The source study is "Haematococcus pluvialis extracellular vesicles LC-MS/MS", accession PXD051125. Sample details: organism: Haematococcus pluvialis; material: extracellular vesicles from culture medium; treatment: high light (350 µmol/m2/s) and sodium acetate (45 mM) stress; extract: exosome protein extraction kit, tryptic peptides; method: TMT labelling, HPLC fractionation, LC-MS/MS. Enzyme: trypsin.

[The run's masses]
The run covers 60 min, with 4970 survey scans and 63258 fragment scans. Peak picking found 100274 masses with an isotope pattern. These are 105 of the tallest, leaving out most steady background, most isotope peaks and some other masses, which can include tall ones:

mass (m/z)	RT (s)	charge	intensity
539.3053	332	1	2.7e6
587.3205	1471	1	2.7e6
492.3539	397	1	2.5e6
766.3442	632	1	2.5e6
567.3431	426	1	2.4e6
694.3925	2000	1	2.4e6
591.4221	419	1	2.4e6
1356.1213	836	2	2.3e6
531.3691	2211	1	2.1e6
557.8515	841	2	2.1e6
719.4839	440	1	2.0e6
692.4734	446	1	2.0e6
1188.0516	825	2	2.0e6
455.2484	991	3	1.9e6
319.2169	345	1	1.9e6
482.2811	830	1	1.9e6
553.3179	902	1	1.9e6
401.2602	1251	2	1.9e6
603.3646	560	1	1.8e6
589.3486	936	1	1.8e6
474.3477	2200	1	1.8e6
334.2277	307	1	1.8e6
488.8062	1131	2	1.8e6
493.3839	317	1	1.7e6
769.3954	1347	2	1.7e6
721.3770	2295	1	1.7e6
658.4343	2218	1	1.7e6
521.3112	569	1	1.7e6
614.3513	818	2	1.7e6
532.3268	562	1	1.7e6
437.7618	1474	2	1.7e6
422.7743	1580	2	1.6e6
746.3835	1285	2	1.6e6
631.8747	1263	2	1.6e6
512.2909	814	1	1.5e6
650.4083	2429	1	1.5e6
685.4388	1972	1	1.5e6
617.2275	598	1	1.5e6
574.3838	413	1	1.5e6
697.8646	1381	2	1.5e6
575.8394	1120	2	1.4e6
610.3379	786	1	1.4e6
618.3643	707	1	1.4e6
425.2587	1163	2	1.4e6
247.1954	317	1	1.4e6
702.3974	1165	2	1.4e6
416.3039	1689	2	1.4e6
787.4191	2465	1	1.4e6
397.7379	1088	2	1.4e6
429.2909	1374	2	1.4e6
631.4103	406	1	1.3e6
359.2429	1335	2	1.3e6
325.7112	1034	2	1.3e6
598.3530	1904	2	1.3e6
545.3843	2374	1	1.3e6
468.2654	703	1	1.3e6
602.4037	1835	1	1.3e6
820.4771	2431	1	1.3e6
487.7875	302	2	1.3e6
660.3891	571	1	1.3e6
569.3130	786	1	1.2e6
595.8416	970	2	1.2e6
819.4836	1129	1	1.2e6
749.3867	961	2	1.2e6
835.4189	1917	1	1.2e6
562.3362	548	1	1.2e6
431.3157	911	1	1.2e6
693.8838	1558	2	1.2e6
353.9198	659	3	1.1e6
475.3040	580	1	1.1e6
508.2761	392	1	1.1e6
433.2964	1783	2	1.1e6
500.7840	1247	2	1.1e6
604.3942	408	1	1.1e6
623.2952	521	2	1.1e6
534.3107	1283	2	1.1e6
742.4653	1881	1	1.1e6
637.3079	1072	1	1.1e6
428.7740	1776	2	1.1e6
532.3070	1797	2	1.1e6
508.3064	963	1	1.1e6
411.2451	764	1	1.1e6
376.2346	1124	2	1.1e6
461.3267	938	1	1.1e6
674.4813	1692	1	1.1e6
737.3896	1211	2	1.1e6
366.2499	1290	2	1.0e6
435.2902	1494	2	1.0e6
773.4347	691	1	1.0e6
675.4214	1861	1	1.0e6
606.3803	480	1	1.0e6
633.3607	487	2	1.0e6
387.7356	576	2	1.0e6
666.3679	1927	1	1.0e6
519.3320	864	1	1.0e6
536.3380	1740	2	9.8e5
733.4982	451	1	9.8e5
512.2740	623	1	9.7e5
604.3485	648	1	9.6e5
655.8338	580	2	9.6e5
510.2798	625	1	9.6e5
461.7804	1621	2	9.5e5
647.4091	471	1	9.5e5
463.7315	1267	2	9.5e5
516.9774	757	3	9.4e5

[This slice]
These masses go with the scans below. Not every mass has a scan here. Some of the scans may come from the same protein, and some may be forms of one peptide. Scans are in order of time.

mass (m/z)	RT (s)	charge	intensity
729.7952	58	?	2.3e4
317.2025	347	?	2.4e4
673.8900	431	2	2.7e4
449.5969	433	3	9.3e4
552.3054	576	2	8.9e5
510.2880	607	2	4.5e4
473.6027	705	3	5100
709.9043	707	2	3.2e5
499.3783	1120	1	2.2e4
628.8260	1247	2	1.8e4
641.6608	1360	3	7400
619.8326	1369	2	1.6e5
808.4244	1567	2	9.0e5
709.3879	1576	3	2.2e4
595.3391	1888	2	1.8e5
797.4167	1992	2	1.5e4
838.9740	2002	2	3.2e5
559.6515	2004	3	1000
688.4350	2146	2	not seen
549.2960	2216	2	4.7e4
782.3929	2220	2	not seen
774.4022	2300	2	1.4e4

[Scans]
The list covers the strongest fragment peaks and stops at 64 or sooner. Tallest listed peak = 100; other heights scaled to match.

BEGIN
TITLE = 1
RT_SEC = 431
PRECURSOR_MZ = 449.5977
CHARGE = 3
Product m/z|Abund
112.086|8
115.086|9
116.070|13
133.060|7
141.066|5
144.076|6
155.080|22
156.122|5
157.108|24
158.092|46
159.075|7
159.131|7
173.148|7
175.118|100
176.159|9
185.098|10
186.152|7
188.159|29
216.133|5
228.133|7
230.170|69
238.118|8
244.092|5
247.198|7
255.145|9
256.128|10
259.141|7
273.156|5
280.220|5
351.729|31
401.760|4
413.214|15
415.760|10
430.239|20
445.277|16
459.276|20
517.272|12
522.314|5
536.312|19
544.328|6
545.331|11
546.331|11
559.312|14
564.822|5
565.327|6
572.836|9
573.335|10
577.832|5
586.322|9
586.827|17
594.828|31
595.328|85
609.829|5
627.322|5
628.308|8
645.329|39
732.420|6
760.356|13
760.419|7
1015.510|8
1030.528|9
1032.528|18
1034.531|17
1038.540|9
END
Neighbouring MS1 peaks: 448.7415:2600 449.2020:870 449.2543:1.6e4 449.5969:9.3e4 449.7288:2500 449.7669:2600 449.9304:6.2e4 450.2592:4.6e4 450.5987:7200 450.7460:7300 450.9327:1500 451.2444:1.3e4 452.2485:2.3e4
Top hit: [TMT6plex]-K[TMT6plex]DQSPGTR
Certainty: very strong, 99%
Protein: Thioredoxin domain-containing protein (HaLaN_16692, A0A699ZEL4, Haematococcus lacustris)
Annotated peaks: 175.118 -> y1+; 430.239 -> y4+; 517.272 -> y5+; 259.141 -> y5++; 645.329 -> y6+; 760.356 -> y7+; 351.729 -> b2++; 415.760 -> b3++; 459.276 -> b4++; 536.312 -> b6++; 157.108 -> y1-H2O+; 158.092 -> y1-NH3+; 413.214 -> y4-NH3+; 627.322 -> y6-H2O+; 628.308 -> y6-NH3+; 577.832 -> b7-H2O++; 238.118 -> internal PGT-H2O; 256.128 -> internal PGT; 112.086 -> imm(R-NH3); 230.170 -> cleaved tag

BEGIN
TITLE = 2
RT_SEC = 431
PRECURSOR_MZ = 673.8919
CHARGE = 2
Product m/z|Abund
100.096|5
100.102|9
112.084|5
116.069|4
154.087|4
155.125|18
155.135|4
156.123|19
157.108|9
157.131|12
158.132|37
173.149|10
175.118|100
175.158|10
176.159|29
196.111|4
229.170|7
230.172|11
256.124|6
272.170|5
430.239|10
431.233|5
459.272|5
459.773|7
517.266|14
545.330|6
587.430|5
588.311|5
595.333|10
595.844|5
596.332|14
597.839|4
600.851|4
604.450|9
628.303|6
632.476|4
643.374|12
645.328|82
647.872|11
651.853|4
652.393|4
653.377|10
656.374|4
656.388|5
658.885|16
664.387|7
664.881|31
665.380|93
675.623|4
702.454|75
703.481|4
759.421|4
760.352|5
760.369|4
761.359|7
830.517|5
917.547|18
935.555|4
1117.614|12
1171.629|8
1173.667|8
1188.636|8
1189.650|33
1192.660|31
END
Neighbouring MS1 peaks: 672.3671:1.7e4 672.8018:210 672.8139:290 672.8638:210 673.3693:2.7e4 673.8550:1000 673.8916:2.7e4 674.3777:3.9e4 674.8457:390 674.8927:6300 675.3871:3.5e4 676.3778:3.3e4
Same neutral mass as scan 1, at another charge and at about the same time. Shared peaks include that scan's b4++, y1+, y4+, y5+, y6+ and y7+.
Top hit: [TMT6plex]-K[TMT6plex]DQSPGTR
Certainty: strong, 90%
Protein: Thioredoxin domain-containing protein (HaLaN_16692, A0A699ZEL4, Haematococcus lacustris)
Annotated peaks: 175.118 -> y1+; 430.239 -> y4+; 517.266 -> y5+; 645.328 -> y6+; 760.352 -> y7+; 587.430 -> b1+; 702.454 -> b2+; 830.517 -> b3+; 917.547 -> b4+; 459.272 -> b4++; 157.108 -> y1-H2O+; 628.303 -> y6-NH3+; 664.881 -> parent-H2O++; 665.380 -> parent-NH3++

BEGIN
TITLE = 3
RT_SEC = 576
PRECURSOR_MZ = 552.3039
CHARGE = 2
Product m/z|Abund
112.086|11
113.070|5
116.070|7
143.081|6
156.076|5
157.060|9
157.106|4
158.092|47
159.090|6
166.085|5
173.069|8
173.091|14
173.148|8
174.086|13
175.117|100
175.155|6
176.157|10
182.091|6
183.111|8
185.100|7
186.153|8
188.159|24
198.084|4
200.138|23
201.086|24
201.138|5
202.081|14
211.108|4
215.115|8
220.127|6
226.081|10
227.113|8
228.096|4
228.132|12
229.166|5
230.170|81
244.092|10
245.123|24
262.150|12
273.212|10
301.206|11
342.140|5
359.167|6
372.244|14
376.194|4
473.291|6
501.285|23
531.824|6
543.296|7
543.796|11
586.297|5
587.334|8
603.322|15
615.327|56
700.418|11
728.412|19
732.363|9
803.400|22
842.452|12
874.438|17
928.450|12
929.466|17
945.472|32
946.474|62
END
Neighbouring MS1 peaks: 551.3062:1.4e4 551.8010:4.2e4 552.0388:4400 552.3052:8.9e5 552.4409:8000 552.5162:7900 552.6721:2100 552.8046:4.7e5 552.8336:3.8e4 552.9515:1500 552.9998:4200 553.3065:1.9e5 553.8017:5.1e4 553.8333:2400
Top hit: [TMT6plex]-AAENINSR
Certainty: strong, 90%
Protein: Ribosomal_L7Ae domain-containing protein (HaLaN_22743, A0A699ZQB0, Haematococcus lacustris)
Annotated peaks: 175.117 -> y1+; 262.150 -> y2+; 376.194 -> y3+; 603.322 -> y5+; 732.363 -> y6+; 803.400 -> y7+; 301.206 -> b1+; 372.244 -> b2+; 501.285 -> b3+; 615.327 -> b4+; 728.412 -> b5+; 842.452 -> b6+; 158.092 -> y1-NH3+; 245.123 -> y2-NH3+; 359.167 -> y3-NH3+; 586.297 -> y5-NH3+; 273.212 -> a1+; 473.291 -> a3+; 587.334 -> a4+; 700.418 -> a5+; 543.296 -> parent-H2O++; 173.091 -> internal AE-CO; 174.086 -> internal NS-CO; 200.138 -> internal NI-CO; 201.086 -> internal AE; 202.081 -> internal NS; 226.081 -> internal EN-H2O; 228.132 -> internal NI; 244.092 -> internal EN; 112.086 -> imm(R-NH3); 230.170 -> cleaved tag

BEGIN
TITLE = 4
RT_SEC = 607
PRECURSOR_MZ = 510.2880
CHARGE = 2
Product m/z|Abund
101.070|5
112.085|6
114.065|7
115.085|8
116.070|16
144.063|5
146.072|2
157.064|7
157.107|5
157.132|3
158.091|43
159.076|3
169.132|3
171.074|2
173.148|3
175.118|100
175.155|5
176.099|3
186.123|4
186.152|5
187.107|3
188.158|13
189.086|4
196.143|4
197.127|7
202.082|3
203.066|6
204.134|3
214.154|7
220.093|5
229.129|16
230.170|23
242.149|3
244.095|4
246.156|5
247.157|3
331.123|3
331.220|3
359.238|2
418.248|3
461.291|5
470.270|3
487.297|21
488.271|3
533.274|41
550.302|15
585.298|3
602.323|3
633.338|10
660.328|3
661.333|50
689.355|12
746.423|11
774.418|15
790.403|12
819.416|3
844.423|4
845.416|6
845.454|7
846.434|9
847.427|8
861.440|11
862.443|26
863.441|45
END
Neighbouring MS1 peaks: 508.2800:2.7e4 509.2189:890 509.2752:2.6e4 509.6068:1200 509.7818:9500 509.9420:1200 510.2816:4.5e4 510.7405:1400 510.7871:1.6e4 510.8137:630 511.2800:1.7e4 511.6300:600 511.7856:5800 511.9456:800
Top hit: [TMT6plex]-TSDQIAR
Certainty: very strong, 99%
Protein: Ribulose bisphosphate carboxylase small subunit, chloroplastic (RBCS, A0A699ZSV4, Haematococcus lacustris)
Annotated peaks: 175.118 -> y1+; 246.156 -> y2+; 359.238 -> y3+; 487.297 -> y4+; 602.323 -> y5+; 689.355 -> y6+; 331.220 -> b1+; 418.248 -> b2+; 533.274 -> b3+; 661.333 -> b4+; 774.418 -> b5+; 845.454 -> b6+; 157.107 -> y1-H2O+; 158.091 -> y1-NH3+; 229.129 -> y2-NH3+; 470.270 -> y4-NH3+; 585.298 -> y5-NH3+; 633.338 -> a4+; 746.423 -> a5+; 203.066 -> internal SD; 214.154 -> internal QI-CO; 242.149 -> internal QI; 331.123 -> internal SDQ; 101.070 -> imm(Q); 112.085 -> imm(R-NH3); 230.170 -> cleaved tag

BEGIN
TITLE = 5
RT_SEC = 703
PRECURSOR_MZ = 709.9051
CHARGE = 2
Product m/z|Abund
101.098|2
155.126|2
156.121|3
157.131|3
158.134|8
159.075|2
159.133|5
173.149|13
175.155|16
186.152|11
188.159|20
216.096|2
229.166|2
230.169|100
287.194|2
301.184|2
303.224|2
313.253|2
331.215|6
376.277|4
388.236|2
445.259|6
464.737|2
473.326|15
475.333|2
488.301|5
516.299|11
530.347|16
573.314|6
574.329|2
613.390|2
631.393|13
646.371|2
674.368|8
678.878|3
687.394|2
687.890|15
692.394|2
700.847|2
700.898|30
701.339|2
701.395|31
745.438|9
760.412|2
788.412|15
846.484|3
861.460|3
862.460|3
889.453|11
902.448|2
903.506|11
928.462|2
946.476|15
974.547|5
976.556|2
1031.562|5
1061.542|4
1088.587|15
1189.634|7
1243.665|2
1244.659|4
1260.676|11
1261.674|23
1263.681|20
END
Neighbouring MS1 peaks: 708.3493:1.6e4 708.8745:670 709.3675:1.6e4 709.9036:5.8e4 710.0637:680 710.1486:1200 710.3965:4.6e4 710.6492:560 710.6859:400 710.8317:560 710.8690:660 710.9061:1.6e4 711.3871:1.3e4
Top hit: [TMT6plex]-TGGAGTNTGPK[TMT6plex]
Certainty: very strong, 99%
Protein: Coatomer subunit alpha (HaLaN_19511, A0A699ZLX6, Haematococcus lacustris)
Annotated peaks: 376.277 -> y1+; 473.326 -> y2+; 530.347 -> y3+; 631.393 -> y4+; 745.438 -> y5+; 846.484 -> y6+; 903.506 -> y7+; 974.547 -> y8+; 1031.562 -> y9+; 1088.587 -> y10+; 331.215 -> b1+; 388.236 -> b2+; 445.259 -> b3+; 516.299 -> b4+; 573.314 -> b5+; 674.368 -> b6+; 788.412 -> b7+; 889.453 -> b8+; 946.476 -> b9+; 613.390 -> y4-H2O+; 928.462 -> b9-H2O+; 303.224 -> a1+; 488.301 -> a4+; 646.371 -> a6+; 760.412 -> a7+; 861.460 -> a8+; 700.898 -> parent-H2O++; 701.395 -> parent-NH3++; 159.075 -> internal GT; 216.096 -> internal TN; 230.169 -> cleaved tag; 862.460 -> a8+ iso1

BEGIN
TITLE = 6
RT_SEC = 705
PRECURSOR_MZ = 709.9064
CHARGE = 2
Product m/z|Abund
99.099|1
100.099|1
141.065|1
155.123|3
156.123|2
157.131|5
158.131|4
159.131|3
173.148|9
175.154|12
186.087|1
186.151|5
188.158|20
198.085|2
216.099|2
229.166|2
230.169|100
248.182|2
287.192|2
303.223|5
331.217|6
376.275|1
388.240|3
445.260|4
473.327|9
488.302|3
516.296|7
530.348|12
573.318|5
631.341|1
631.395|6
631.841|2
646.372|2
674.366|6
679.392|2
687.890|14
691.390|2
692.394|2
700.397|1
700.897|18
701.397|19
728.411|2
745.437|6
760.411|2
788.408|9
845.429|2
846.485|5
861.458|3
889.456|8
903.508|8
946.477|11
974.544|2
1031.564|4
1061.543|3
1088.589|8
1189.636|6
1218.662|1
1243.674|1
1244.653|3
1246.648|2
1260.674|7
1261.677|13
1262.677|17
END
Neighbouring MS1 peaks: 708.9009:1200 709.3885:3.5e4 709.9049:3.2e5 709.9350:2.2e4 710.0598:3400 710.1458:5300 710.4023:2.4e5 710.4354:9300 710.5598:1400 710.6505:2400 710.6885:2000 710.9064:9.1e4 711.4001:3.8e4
The same precursor as scan 5 and at about the same time. Recurring here: that scan's y3+, y4+, y5+, y6+, y7+, y8+, y9+ and y10+.
Top hit: [TMT6plex]-TGGAGTNTGPK[TMT6plex]
Certainty: very strong, 99%
Protein: Coatomer subunit alpha (HaLaN_19511, A0A699ZLX6, Haematococcus lacustris)
Annotated peaks: 376.275 -> y1+; 473.327 -> y2+; 530.348 -> y3+; 631.395 -> y4+; 745.437 -> y5+; 846.485 -> y6+; 903.508 -> y7+; 974.544 -> y8+; 1031.564 -> y9+; 1088.589 -> y10+; 331.217 -> b1+; 388.240 -> b2+; 445.260 -> b3+; 516.296 -> b4+; 573.318 -> b5+; 674.366 -> b6+; 788.408 -> b7+; 889.456 -> b8+; 946.477 -> b9+; 728.411 -> y5-NH3+; 303.223 -> a1+; 488.302 -> a4+; 646.372 -> a6+; 760.411 -> a7+; 861.458 -> a8+; 700.897 -> parent-H2O++; 186.087 -> internal GGA; 230.169 -> cleaved tag; 701.397 -> parent-H2O++ iso1

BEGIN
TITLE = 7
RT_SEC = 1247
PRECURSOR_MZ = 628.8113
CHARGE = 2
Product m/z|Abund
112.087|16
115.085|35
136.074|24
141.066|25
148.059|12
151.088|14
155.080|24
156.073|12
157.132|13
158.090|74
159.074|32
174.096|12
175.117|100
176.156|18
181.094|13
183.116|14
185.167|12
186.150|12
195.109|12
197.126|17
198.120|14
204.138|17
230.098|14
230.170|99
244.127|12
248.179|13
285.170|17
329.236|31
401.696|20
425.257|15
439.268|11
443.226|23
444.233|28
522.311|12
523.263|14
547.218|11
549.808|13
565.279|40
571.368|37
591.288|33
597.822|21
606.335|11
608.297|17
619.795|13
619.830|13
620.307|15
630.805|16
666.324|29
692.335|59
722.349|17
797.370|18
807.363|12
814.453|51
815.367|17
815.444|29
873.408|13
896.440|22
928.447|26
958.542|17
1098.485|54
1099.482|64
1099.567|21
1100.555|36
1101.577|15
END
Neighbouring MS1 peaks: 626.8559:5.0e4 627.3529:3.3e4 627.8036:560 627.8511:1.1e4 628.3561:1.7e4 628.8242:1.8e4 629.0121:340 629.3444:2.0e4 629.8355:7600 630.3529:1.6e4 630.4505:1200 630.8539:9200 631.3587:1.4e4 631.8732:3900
Top hit: [TMT6plex]-GYDTMVGER
Certainty: very strong, 99%
Protein: Mitochondrial half-size ABC transporter, membrane protein (HaLaN_11827, A0A699Z8Y4, Haematococcus lacustris)
Annotated peaks: 175.117 -> y1+; 591.288 -> y5+; 692.335 -> y6+; 807.363 -> y7+; 565.279 -> b3+; 666.324 -> b4+; 797.370 -> b5+; 896.440 -> b6+; 158.090 -> y1-NH3+; 443.226 -> y4-NH3+; 619.795 -> parent-H2O++; 112.087 -> imm(R-NH3); 136.074 -> imm(Y); 230.170 -> cleaved tag

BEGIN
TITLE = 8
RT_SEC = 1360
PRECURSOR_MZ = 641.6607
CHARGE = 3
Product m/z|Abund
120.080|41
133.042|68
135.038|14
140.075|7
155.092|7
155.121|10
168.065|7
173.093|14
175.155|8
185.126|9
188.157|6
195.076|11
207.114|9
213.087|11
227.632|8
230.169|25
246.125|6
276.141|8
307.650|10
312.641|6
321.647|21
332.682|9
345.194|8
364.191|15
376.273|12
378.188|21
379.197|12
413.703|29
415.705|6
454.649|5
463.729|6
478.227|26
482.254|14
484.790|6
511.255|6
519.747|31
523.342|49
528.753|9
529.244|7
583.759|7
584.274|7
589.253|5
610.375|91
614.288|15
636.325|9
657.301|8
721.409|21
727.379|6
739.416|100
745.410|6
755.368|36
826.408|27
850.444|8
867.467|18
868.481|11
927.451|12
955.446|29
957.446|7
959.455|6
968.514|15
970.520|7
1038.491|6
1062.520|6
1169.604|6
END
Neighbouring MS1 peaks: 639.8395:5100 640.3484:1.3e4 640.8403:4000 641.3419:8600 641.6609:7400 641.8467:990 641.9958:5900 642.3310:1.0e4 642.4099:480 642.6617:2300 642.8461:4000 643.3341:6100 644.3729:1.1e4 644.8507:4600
Top hit: [TMT6plex]-DHC[Carbamidomethyl]LAETQESFK[TMT6plex]
Certainty: very strong, 99%
Protein: heme oxygenase (biliverdin-producing) (HaLaN_10616, A0A699YXZ7, Haematococcus lacustris)
Annotated peaks: 376.273 -> y1+; 523.342 -> y2+; 610.375 -> y3+; 739.416 -> y4+; 867.467 -> y5+; 968.514 -> y6+; 345.194 -> b1+; 482.254 -> b2+; 321.647 -> b3++; 755.368 -> b4+; 378.188 -> b4++; 826.408 -> b5+; 413.703 -> b5++; 955.446 -> b6+; 478.227 -> b6++; 528.753 -> b7++; 657.301 -> b9++; 721.409 -> y4-H2O+; 850.444 -> y5-NH3+; 312.641 -> b3-H2O++; 1038.491 -> b7-H2O+; 519.747 -> b7-H2O++; 614.288 -> a3+; 927.451 -> a6+; 185.126 -> internal LA; 120.080 -> imm(F); 133.042 -> imm(C(cam)); 230.169 -> cleaved tag

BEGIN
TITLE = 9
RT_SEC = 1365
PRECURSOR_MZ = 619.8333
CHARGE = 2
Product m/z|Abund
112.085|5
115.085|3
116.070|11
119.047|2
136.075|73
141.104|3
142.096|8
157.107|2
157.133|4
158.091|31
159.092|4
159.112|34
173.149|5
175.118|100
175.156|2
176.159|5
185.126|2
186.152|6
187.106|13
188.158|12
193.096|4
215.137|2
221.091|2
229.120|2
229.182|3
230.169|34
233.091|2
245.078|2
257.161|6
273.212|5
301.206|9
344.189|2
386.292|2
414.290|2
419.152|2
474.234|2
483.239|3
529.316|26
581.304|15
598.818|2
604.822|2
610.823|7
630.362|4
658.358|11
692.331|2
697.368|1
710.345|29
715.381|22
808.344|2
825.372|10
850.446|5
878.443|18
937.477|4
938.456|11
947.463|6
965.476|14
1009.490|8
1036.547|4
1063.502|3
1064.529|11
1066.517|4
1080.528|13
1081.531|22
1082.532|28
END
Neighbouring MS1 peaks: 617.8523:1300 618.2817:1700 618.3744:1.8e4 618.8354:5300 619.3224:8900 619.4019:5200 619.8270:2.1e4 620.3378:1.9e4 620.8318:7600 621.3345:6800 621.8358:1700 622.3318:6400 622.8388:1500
Top hit: [TMT6plex]-ALDEGYSVR
Certainty: very strong, 99%
Protein: NmrA domain-containing protein (HaLaN_08523, A0A699Z181, Haematococcus lacustris)
Annotated peaks: 175.118 -> y1+; 581.304 -> y5+; 710.345 -> y6+; 825.372 -> y7+; 938.456 -> y8+; 301.206 -> b1+; 414.290 -> b2+; 529.316 -> b3+; 658.358 -> b4+; 715.381 -> b5+; 878.443 -> b6+; 965.476 -> b7+; 157.107 -> y1-H2O+; 158.091 -> y1-NH3+; 257.161 -> y2-NH3+; 344.189 -> y3-NH3+; 692.331 -> y6-H2O+; 808.344 -> y7-NH3+; 697.368 -> b5-H2O+; 947.463 -> b7-H2O+; 273.212 -> a1+; 386.292 -> a2+; 630.362 -> a4+; 850.446 -> a6+; 937.477 -> a7+; 610.823 -> parent-H2O++; 159.112 -> internal SV-CO; 187.106 -> internal SV; 193.096 -> internal GY-CO; 221.091 -> internal GY; 229.120 -> internal LD; 245.078 -> internal DE; 112.085 -> imm(R-NH3); 136.075 -> imm(Y); 230.169 -> cleaved tag

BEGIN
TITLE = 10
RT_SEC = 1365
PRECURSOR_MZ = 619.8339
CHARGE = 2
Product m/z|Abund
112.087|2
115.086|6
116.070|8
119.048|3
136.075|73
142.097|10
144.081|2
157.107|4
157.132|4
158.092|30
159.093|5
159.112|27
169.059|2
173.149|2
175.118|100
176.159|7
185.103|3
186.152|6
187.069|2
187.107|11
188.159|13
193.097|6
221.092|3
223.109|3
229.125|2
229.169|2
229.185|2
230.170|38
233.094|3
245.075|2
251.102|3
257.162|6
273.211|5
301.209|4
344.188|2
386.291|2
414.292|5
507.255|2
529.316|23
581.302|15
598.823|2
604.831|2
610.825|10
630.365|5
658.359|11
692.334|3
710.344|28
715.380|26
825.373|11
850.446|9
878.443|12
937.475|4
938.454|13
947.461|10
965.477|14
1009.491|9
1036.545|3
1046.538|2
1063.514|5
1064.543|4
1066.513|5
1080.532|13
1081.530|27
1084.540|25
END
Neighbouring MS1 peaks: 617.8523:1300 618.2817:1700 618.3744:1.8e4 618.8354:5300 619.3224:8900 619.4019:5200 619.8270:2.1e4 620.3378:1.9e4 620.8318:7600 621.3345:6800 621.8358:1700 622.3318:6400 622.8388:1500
Same precursor as scan 9 and at about the same time. The peaks in common include that scan's b5+, b6+, b7+, y1+, y5+, y6+, y7+ and y8+.
Top hit: [TMT6plex]-ALDEGYSVR
Certainty: very strong, 99%
Protein: NmrA domain-containing protein (HaLaN_08523, A0A699Z181, Haematococcus lacustris)
Annotated peaks: 175.118 -> y1+; 581.302 -> y5+; 710.344 -> y6+; 825.373 -> y7+; 938.454 -> y8+; 301.209 -> b1+; 414.292 -> b2+; 529.316 -> b3+; 658.359 -> b4+; 715.380 -> b5+; 878.443 -> b6+; 965.477 -> b7+; 1064.543 -> b8+; 157.107 -> y1-H2O+; 158.092 -> y1-NH3+; 257.162 -> y2-NH3+; 344.188 -> y3-NH3+; 507.255 -> y4-NH3+; 692.334 -> y6-H2O+; 947.461 -> b7-H2O+; 1046.538 -> b8-H2O+; 273.211 -> a1+; 630.365 -> a4+; 850.446 -> a6+; 937.475 -> a7+; 1036.545 -> a8+; 610.825 -> parent-H2O++; 159.112 -> internal SV-CO; 169.059 -> internal EG-H2O; 187.069 -> internal EG; 187.107 -> internal SV; 193.097 -> internal GY-CO; 221.092 -> internal GY; 223.109 -> internal YS-CO; 233.094 -> internal YS-H2O; 245.075 -> internal DE; 251.102 -> internal YS; 112.087 -> imm(R-NH3); 136.075 -> imm(Y); 230.170 -> cleaved tag; 159.093 -> y1-NH3+ iso1

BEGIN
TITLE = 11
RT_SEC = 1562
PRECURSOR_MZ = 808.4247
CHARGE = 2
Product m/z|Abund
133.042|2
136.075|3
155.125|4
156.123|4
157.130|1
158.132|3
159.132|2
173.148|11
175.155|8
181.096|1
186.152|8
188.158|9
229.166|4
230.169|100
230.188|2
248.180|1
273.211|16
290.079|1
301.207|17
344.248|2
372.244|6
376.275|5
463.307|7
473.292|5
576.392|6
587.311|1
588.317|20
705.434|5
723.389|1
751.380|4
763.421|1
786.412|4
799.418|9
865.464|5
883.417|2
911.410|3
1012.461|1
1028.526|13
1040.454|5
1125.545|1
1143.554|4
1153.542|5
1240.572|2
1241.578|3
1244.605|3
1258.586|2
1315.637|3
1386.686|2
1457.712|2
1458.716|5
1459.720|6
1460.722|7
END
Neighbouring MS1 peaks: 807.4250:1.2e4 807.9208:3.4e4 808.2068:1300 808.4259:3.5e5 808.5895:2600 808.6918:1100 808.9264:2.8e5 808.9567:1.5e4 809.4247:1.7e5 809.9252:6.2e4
Top hit: [TMT6plex]-AATDYC[Carbamidomethyl]ELSK[TMT6plex]
Certainty: very strong, 99%
Protein: Ribulose bisphosphate carboxylase small subunit, chloroplastic (RBCS, A0A699ZSV4, Haematococcus lacustris)
Annotated peaks: 376.275 -> y1+; 463.307 -> y2+; 576.392 -> y3+; 705.434 -> y4+; 865.464 -> y5+; 1028.526 -> y6+; 1143.554 -> y7+; 1244.605 -> y8+; 1315.637 -> y9+; 301.207 -> b1+; 372.244 -> b2+; 473.292 -> b3+; 588.317 -> b4+; 751.380 -> b5+; 911.410 -> b6+; 1040.454 -> b7+; 1153.542 -> b8+; 1240.572 -> b9+; 1125.545 -> y7-H2O+; 273.211 -> a1+; 344.248 -> a2+; 723.389 -> a5+; 883.417 -> a6+; 1012.461 -> a7+; 799.418 -> parent-H2O++; 290.079 -> internal C[Carbamidomethyl]E; 133.042 -> imm(C(cam)); 136.075 -> imm(Y); 230.169 -> cleaved tag; 1241.578 -> b9+ iso1

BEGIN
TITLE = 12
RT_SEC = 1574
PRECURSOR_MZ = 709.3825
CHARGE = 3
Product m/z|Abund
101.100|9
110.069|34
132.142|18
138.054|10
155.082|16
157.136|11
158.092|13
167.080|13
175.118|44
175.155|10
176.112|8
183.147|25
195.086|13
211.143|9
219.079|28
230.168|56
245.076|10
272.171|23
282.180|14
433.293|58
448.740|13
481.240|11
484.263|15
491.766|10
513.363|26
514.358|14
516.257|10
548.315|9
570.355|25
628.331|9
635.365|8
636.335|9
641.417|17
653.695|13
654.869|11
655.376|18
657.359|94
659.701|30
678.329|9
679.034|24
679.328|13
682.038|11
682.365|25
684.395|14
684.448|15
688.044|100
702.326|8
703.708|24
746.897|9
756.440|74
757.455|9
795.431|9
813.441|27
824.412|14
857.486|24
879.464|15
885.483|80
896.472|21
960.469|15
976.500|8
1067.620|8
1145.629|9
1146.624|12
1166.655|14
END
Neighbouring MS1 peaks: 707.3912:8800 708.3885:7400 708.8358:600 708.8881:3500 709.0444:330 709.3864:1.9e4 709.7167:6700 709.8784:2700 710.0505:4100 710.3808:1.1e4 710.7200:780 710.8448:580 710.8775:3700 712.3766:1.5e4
Top hit: [TMT6plex]-VALQDEPIAM[Oxidation]ENHGK[TMT6plex]
Certainty: very strong, 99%
Protein: Folate gamma-glutamyl hydrolase (HaLaN_31679, A0A6A0AI86, Haematococcus lacustris)
Annotated peaks: 433.293 -> y2+; 570.355 -> y3+; 684.395 -> y4+; 813.441 -> y5+; 960.469 -> y6+; 516.257 -> y7++; 513.363 -> b3+; 641.417 -> b4+; 756.440 -> b5+; 885.483 -> b6+; 1166.655 -> b9+; 795.431 -> y5-H2O+; 896.472 -> y6-CH4SO+; 857.486 -> a6+; 688.044 -> parent-CH4SO+++; 703.708 -> parent-NH3+++; 282.180 -> internal PIA; 110.069 -> imm(H); 230.168 -> cleaved tag

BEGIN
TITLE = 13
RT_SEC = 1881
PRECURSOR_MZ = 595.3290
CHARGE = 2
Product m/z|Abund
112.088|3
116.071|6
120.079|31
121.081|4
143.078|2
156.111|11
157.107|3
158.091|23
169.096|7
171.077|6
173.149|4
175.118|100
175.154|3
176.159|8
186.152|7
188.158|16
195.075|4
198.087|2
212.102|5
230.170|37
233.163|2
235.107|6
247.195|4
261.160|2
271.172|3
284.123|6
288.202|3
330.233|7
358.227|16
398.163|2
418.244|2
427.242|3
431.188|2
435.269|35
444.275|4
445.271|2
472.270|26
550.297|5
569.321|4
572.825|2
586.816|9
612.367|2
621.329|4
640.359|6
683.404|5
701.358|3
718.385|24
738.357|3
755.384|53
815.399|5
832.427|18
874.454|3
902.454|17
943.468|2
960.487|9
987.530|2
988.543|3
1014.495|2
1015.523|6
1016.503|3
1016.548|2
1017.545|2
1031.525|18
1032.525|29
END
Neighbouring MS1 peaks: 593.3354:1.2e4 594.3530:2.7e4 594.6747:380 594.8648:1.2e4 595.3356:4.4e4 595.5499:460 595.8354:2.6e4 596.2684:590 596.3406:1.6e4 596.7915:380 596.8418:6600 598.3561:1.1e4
Top hit: [TMT6plex]-QNPADFLR
Certainty: very strong, 99%
Protein: NmrA domain-containing protein (HaLaN_08523, A0A699Z181, Haematococcus lacustris)
Annotated peaks: 175.118 -> y1+; 288.202 -> y2+; 435.269 -> y3+; 550.297 -> y4+; 621.329 -> y5+; 718.385 -> y6+; 832.427 -> y7+; 358.227 -> b1+; 472.270 -> b2+; 569.321 -> b3+; 640.359 -> b4+; 755.384 -> b5+; 902.454 -> b6+; 157.107 -> y1-H2O+; 158.091 -> y1-NH3+; 271.172 -> y2-NH3+; 418.244 -> y3-NH3+; 701.358 -> y6-NH3+; 815.399 -> y7-NH3+; 738.357 -> b5-NH3+; 330.233 -> a1+; 444.275 -> a2+; 612.367 -> a4+; 874.454 -> a6+; 586.816 -> parent-NH3++; 169.096 -> internal PA; 212.102 -> internal NP; 233.163 -> internal FL-CO; 261.160 -> internal FL; 284.123 -> internal PAD; 398.163 -> internal NPAD; 431.188 -> internal PADF; 120.079 -> imm(F); 230.170 -> cleaved tag; 121.081 -> imm(F) iso1

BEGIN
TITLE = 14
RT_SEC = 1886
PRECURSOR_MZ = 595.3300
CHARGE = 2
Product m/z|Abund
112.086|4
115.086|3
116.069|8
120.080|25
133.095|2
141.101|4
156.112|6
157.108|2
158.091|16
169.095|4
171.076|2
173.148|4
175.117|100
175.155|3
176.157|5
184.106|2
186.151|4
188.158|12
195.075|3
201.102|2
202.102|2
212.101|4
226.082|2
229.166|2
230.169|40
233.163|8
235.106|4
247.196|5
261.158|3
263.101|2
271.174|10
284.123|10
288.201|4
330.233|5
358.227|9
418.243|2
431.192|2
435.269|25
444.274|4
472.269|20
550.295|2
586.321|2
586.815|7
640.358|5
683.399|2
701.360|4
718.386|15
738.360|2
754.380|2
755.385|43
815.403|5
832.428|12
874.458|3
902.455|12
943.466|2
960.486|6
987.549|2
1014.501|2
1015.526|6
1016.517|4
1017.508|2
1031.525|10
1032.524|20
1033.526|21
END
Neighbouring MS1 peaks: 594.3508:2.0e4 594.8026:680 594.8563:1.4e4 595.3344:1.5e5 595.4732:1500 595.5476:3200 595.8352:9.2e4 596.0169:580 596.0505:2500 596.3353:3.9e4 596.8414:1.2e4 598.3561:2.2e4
The same precursor as scan 13 and at about the same time. Shared peaks include that scan's b5+, b6+, y1+, y2+, y3+, y4+, y6+ and y7+.
Top hit: [TMT6plex]-QNPADFLR
Certainty: very strong, 99%
Protein: NmrA domain-containing protein (HaLaN_08523, A0A699Z181, Haematococcus lacustris)
Annotated peaks: 175.117 -> y1+; 288.201 -> y2+; 435.269 -> y3+; 550.295 -> y4+; 718.386 -> y6+; 832.428 -> y7+; 358.227 -> b1+; 472.269 -> b2+; 640.358 -> b4+; 755.385 -> b5+; 902.455 -> b6+; 1015.526 -> b7+; 157.108 -> y1-H2O+; 158.091 -> y1-NH3+; 271.174 -> y2-NH3+; 418.243 -> y3-NH3+; 701.360 -> y6-NH3+; 815.403 -> y7-NH3+; 738.360 -> b5-NH3+; 330.233 -> a1+; 444.274 -> a2+; 874.458 -> a6+; 586.321 -> parent-H2O++; 586.815 -> parent-NH3++; 141.101 -> internal PA-CO; 169.095 -> internal PA; 184.106 -> internal NP-CO; 212.101 -> internal NP; 233.163 -> internal FL-CO; 235.106 -> internal DF-CO; 261.158 -> internal FL; 263.101 -> internal DF; 284.123 -> internal PAD; 431.192 -> internal PADF; 112.086 -> imm(R-NH3); 120.080 -> imm(F); 230.169 -> cleaved tag

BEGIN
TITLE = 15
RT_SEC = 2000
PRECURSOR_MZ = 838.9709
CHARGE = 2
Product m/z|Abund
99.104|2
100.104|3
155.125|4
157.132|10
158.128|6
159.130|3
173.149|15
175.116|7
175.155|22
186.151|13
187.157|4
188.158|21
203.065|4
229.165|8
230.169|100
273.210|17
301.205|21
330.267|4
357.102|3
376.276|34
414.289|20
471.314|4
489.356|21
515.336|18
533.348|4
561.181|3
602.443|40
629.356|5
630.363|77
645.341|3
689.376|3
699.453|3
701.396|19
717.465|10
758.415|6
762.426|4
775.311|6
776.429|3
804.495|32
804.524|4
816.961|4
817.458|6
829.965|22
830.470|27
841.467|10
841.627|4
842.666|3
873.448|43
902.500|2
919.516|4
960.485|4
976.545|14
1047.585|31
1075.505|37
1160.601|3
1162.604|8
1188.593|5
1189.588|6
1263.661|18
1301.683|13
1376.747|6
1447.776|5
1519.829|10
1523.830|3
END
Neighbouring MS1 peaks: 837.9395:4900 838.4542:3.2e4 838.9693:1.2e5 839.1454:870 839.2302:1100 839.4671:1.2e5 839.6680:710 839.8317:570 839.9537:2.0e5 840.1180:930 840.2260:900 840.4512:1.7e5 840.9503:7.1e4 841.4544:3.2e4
Top hit: [TMT6plex]-AITDAGDSDIIK[TMT6plex]
Certainty: very strong, 99%
Protein: Ribosomal_L7Ae domain-containing protein (HaLaN_22743, A0A699ZQB0, Haematococcus lacustris)
Annotated peaks: 376.276 -> y1+; 489.356 -> y2+; 602.443 -> y3+; 717.465 -> y4+; 804.495 -> y5+; 919.516 -> y6+; 976.545 -> y7+; 1047.585 -> y8+; 1162.604 -> y9+; 1263.661 -> y10+; 1376.747 -> y11+; 301.205 -> b1+; 414.289 -> b2+; 515.336 -> b3+; 630.363 -> b4+; 701.396 -> b5+; 758.415 -> b6+; 873.448 -> b7+; 960.485 -> b8+; 1075.505 -> b9+; 1188.593 -> b10+; 1301.683 -> b11+; 699.453 -> y4-H2O+; 902.500 -> y6-NH3+; 273.210 -> a1+; 1160.601 -> a10+; 829.965 -> parent-H2O++; 830.470 -> parent-NH3++; 203.065 -> internal DS; 230.169 -> cleaved tag; 1189.588 -> b10+ iso1

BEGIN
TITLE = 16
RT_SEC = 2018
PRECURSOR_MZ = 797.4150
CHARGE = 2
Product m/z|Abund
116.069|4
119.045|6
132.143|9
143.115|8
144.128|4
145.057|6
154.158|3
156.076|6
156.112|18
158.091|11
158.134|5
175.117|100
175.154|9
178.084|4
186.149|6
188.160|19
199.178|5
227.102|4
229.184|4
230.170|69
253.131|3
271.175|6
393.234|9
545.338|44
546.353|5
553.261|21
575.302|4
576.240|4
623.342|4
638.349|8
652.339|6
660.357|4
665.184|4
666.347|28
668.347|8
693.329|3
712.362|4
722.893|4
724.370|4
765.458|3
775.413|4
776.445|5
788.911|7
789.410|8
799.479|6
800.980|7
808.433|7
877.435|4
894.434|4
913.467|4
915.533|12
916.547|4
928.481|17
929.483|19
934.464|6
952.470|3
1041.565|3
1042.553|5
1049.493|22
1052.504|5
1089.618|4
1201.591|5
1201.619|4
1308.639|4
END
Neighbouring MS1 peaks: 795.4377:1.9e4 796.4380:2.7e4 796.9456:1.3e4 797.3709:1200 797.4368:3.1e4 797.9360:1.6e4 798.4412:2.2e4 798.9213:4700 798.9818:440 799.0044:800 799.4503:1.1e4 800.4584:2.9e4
Top hit: [TMT6plex]-YC[Carbamidomethyl]LPNGDSGIIR
Certainty: very strong, 99%
Protein: Coatomer subunit alpha (HaLaN_19511, A0A699ZLX6, Haematococcus lacustris)
Annotated peaks: 175.117 -> y1+; 545.338 -> y5+; 660.357 -> y6+; 928.481 -> y9+; 1041.565 -> y10+; 1201.591 -> y11+; 393.234 -> b1+; 553.261 -> b2+; 666.347 -> b3+; 877.435 -> b5+; 934.464 -> b6+; 1049.493 -> b7+; 158.091 -> y1-NH3+; 271.175 -> y2-NH3+; 638.349 -> a3+; 788.911 -> parent-NH3++; 230.170 -> cleaved tag; 789.410 -> parent-NH3++ iso1; 929.483 -> y9+ iso1

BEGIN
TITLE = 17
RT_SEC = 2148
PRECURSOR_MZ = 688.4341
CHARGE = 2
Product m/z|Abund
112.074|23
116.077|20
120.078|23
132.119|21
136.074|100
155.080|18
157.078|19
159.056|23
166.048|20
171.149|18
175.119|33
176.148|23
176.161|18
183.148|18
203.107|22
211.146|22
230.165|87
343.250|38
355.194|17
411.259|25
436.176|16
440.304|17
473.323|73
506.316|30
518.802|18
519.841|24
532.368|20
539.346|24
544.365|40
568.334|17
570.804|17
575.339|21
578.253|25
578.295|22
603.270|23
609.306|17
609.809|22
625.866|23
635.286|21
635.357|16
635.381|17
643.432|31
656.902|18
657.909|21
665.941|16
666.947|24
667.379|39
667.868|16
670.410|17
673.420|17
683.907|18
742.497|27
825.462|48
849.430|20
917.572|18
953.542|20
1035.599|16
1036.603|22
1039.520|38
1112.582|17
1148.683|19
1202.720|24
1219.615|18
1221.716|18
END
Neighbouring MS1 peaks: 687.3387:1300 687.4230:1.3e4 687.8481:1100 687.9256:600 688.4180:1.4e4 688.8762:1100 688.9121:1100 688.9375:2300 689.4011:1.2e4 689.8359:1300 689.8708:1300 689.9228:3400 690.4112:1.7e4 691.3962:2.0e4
Top hit: [TMT6plex]-IYQVVAPK[TMT6plex]
Certainty: very strong, 99%
Protein: Flagellar outer dynein arm heavy chain beta (HaLaN_06868, A0A699YP87, Haematococcus lacustris)
Annotated peaks: 473.323 -> y2+; 544.365 -> y3+; 643.432 -> y4+; 742.497 -> y5+; 343.250 -> b1+; 506.316 -> b2+; 136.074 -> imm(Y)

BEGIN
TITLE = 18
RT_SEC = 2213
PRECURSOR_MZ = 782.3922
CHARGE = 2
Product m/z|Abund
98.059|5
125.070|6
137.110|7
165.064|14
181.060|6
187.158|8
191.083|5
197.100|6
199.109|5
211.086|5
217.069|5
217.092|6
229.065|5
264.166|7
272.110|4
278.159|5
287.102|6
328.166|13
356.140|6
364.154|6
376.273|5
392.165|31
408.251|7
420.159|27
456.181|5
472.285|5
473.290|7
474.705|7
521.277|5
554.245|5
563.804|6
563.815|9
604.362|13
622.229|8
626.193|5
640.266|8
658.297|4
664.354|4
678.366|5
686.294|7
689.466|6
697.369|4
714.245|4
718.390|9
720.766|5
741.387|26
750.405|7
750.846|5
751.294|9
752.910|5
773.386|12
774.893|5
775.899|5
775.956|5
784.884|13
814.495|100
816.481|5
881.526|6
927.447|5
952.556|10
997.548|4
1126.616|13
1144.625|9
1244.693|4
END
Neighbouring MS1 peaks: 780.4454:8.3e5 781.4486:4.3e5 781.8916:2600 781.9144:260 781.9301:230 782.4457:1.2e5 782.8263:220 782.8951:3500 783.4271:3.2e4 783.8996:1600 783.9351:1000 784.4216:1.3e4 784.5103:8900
Top hit: [Acetyl]-MM[Oxidation]VW[Oxidation]QPINNK[TMT6plex]
Certainty: weak, 45%
Runners-up: [Acetyl]-M[Oxidation]MVW[Oxidation]QPINNK[TMT6plex] (weak, 40%); [Acetyl]-M[Oxidation]M[Oxidation]VWQPINNK[TMT6plex] (very weak, 5%)
Positional isomers that this scan does not fully resolve.
Protein: Ribulose bisphosphate carboxylase small subunit, chloroplastic (RBCS, A0A699ZSV4, Haematococcus lacustris)
Annotated peaks for the first candidate: 376.273 -> y1+; 604.362 -> y3+; 814.495 -> y5+; 1144.625 -> y7+; 420.159 -> b3+; 622.229 -> b4+; 473.290 -> y2-NH3+; 686.294 -> b5-CH4SO+; 392.165 -> a3+; 773.386 -> parent-H2O++

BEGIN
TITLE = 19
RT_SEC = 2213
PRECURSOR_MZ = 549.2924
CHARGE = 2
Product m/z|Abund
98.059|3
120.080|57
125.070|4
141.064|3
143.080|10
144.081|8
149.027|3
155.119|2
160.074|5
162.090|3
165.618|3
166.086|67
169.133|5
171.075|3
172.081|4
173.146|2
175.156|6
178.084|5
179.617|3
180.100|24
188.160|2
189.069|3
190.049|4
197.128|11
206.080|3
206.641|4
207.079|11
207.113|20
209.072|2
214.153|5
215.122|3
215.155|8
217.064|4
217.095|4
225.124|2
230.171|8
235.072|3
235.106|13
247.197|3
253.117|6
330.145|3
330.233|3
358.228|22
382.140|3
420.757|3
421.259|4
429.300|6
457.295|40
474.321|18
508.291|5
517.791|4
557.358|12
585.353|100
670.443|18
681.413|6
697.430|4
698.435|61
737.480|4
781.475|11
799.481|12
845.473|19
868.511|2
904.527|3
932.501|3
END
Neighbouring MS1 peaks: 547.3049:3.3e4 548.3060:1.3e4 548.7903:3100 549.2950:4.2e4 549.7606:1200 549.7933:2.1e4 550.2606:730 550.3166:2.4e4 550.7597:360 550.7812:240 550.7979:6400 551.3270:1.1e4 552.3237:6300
Top hit: [TMT6plex]-QVQIM[Oxidation]SF
Certainty: very strong, 99%
Protein: Ribulose bisphosphate carboxylase small subunit, chloroplastic (RBCS, A0A699ZSV4, Haematococcus lacustris)
Annotated peaks: 166.086 -> y1+; 253.117 -> y2+; 358.228 -> b1+; 457.295 -> b2+; 585.353 -> b3+; 698.435 -> b4+; 845.473 -> b5+; 932.501 -> b6+; 235.106 -> y2-H2O+; 382.140 -> y3-H2O+; 681.413 -> b4-NH3+; 781.475 -> b5-CH4SO+; 868.511 -> b6-CH4SO+; 330.233 -> a1+; 429.300 -> a2+; 557.358 -> a3+; 670.443 -> a4+; 207.079 -> internal M[Oxidation]S-CO; 217.064 -> internal M[Oxidation]S-H2O; 235.072 -> internal M[Oxidation]S; 120.080 -> imm(F); 230.171 -> cleaved tag

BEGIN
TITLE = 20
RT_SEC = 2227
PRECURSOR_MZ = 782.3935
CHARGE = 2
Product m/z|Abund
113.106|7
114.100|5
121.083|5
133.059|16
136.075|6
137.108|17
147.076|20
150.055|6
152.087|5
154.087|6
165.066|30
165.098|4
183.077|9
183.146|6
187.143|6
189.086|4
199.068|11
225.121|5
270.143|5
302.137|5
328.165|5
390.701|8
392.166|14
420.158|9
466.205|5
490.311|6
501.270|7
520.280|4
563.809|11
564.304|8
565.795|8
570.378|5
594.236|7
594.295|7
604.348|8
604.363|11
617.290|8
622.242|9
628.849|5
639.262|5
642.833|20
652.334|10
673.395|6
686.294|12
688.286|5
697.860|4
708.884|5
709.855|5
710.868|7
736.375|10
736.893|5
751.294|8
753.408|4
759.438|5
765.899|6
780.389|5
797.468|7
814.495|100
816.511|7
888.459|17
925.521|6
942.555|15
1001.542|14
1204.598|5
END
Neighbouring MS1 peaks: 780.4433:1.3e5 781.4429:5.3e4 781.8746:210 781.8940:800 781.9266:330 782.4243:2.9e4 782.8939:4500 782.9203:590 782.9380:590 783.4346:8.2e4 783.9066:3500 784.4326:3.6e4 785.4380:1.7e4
Top hit: [Acetyl]-M[Oxidation]M[Oxidation]VWQPINNK[TMT6plex]
Certainty: weak, 55%
Runners-up: [Acetyl]-MM[Oxidation]VW[Oxidation]QPINNK[TMT6plex] (very weak, 20%); [Acetyl]-M[Oxidation]MVW[Oxidation]QPINNK[TMT6plex] (very weak, 15%)
Positional isomers that this scan does not fully resolve.
Protein: Ribulose bisphosphate carboxylase small subunit, chloroplastic (RBCS, A0A699ZSV4, Haematococcus lacustris)
Annotated peaks for the first candidate: 490.311 -> y2+; 604.363 -> y3+; 814.495 -> y5+; 942.555 -> y6+; 622.242 -> b4+; 797.468 -> y5-NH3+; 925.521 -> y6-NH3+; 686.294 -> b5-CH4SO+; 594.236 -> a4+

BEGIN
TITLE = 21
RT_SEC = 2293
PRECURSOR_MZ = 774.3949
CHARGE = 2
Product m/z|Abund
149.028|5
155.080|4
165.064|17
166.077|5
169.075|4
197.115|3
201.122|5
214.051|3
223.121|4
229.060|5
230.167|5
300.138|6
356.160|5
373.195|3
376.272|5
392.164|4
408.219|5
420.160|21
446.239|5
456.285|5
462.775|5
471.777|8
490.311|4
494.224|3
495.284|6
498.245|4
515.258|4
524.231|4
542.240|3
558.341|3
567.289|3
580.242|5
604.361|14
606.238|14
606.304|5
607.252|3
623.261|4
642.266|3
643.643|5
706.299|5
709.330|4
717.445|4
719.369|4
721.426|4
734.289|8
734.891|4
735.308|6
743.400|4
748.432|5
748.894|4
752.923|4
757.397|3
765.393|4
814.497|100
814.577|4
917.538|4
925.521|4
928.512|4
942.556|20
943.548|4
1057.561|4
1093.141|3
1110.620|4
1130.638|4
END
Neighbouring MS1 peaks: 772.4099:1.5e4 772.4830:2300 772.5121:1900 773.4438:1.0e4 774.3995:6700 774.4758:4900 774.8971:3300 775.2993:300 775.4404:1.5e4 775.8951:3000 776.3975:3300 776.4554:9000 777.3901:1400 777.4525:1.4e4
Top hit: [Acetyl]-M[Oxidation]MVWQPINNK[TMT6plex]
Certainty: weak, 55%
Runners-up: [Acetyl]-MM[Oxidation]VWQPINNK[TMT6plex] (weak, 45%)
Positional isomers that this scan does not fully resolve.
Protein: Ribulose bisphosphate carboxylase small subunit, chloroplastic (RBCS, A0A699ZSV4, Haematococcus lacustris)
Annotated peaks for the first candidate: 376.272 -> y1+; 490.311 -> y2+; 604.361 -> y3+; 717.445 -> y4+; 814.497 -> y5+; 942.556 -> y6+; 471.777 -> y6++; 420.160 -> b3+; 606.238 -> b4+; 734.289 -> b5+; 925.521 -> y6-NH3+; 356.160 -> b3-CH4SO+; 542.240 -> b4-CH4SO+; 392.164 -> a3+; 706.299 -> a5+; 765.393 -> parent-H2O++

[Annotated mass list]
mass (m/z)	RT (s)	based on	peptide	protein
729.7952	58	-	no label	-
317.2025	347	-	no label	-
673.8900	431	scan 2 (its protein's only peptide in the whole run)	[TMT6plex]-K[TMT6plex]DQSPGTR	Thioredoxin domain-containing protein (A0A699ZEL4) (rests on one peptide)
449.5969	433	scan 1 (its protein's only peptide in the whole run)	[TMT6plex]-K[TMT6plex]DQSPGTR	Thioredoxin domain-containing protein (A0A699ZEL4) (rests on one peptide)
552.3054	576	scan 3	[TMT6plex]-AAENINSR	Ribosomal_L7Ae domain-containing protein (A0A699ZQB0)
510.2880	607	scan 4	[TMT6plex]-TSDQIAR	RBCS
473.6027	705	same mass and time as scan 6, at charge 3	[TMT6plex]-TGGAGTNTGPK[TMT6plex]	Coatomer subunit alpha (A0A699ZLX6)
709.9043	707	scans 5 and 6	[TMT6plex]-TGGAGTNTGPK[TMT6plex]	Coatomer subunit alpha (A0A699ZLX6)
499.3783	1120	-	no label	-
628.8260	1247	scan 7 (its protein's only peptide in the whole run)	[TMT6plex]-GYDTMVGER	Mitochondrial half-size ABC transporter, membrane protein (A0A699Z8Y4) (rests on one peptide)
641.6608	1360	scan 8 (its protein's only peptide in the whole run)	[TMT6plex]-DHC[Carbamidomethyl]LAETQESFK[TMT6plex]	heme oxygenase (biliverdin-producing) (A0A699YXZ7) (rests on one peptide)
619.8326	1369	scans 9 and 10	[TMT6plex]-ALDEGYSVR	NmrA domain-containing protein (A0A699Z181)
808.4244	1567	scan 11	[TMT6plex]-AATDYC[Carbamidomethyl]ELSK[TMT6plex]	RBCS
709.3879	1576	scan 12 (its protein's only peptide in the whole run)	[TMT6plex]-VALQDEPIAM[Oxidation]ENHGK[TMT6plex]	Folate gamma-glutamyl hydrolase (A0A6A0AI86) (rests on one peptide)
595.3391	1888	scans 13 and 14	[TMT6plex]-QNPADFLR	NmrA domain-containing protein (A0A699Z181)
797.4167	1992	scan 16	[TMT6plex]-YC[Carbamidomethyl]LPNGDSGIIR	Coatomer subunit alpha (A0A699ZLX6)
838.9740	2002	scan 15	[TMT6plex]-AITDAGDSDIIK[TMT6plex]	Ribosomal_L7Ae domain-containing protein (A0A699ZQB0)
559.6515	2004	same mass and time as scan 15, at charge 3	[TMT6plex]-AITDAGDSDIIK[TMT6plex]	Ribosomal_L7Ae domain-containing protein (A0A699ZQB0)
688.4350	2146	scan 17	[TMT6plex]-IYQVVAPK[TMT6plex]	Flagellar outer dynein arm heavy chain beta (A0A699YP87)
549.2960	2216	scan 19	[TMT6plex]-QVQIM[Oxidation]SF	RBCS
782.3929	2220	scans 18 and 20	[Acetyl]-M[Oxidation]M[Oxidation]VWQPINNK[TMT6plex] (site uncertain)	RBCS
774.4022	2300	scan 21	[Acetyl]-M[Oxidation]MVWQPINNK[TMT6plex] (site uncertain)	RBCS

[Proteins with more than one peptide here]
- Scans 3 and 15: 2 peptides of Ribosomal_L7Ae domain-containing protein (HaLaN_22743, A0A699ZQB0, Haematococcus lacustris). These scans cover residues 9-16 and 94-105 of its 110 residues.
- Scans 4, 11, 18, 19, 20 and 21: 4 peptides of Ribulose bisphosphate carboxylase small subunit, chloroplastic (RBCS, A0A699ZSV4, Haematococcus lacustris). These scans cover residues 47-56, 68-74, 161-167 and 174-183 of its 187 residues.
- Scans 5, 6 and 16: 2 peptides of Coatomer subunit alpha (HaLaN_19511, A0A699ZLX6, Haematococcus lacustris). These scans cover residues 276-286 and 477-488 of its 1364 residues.
- Scans 9, 10, 13 and 14: 2 peptides of NmrA domain-containing protein (HaLaN_08523, A0A699Z181, Haematococcus lacustris). These scans cover residues 87-95 and 102-109 of its 383 residues.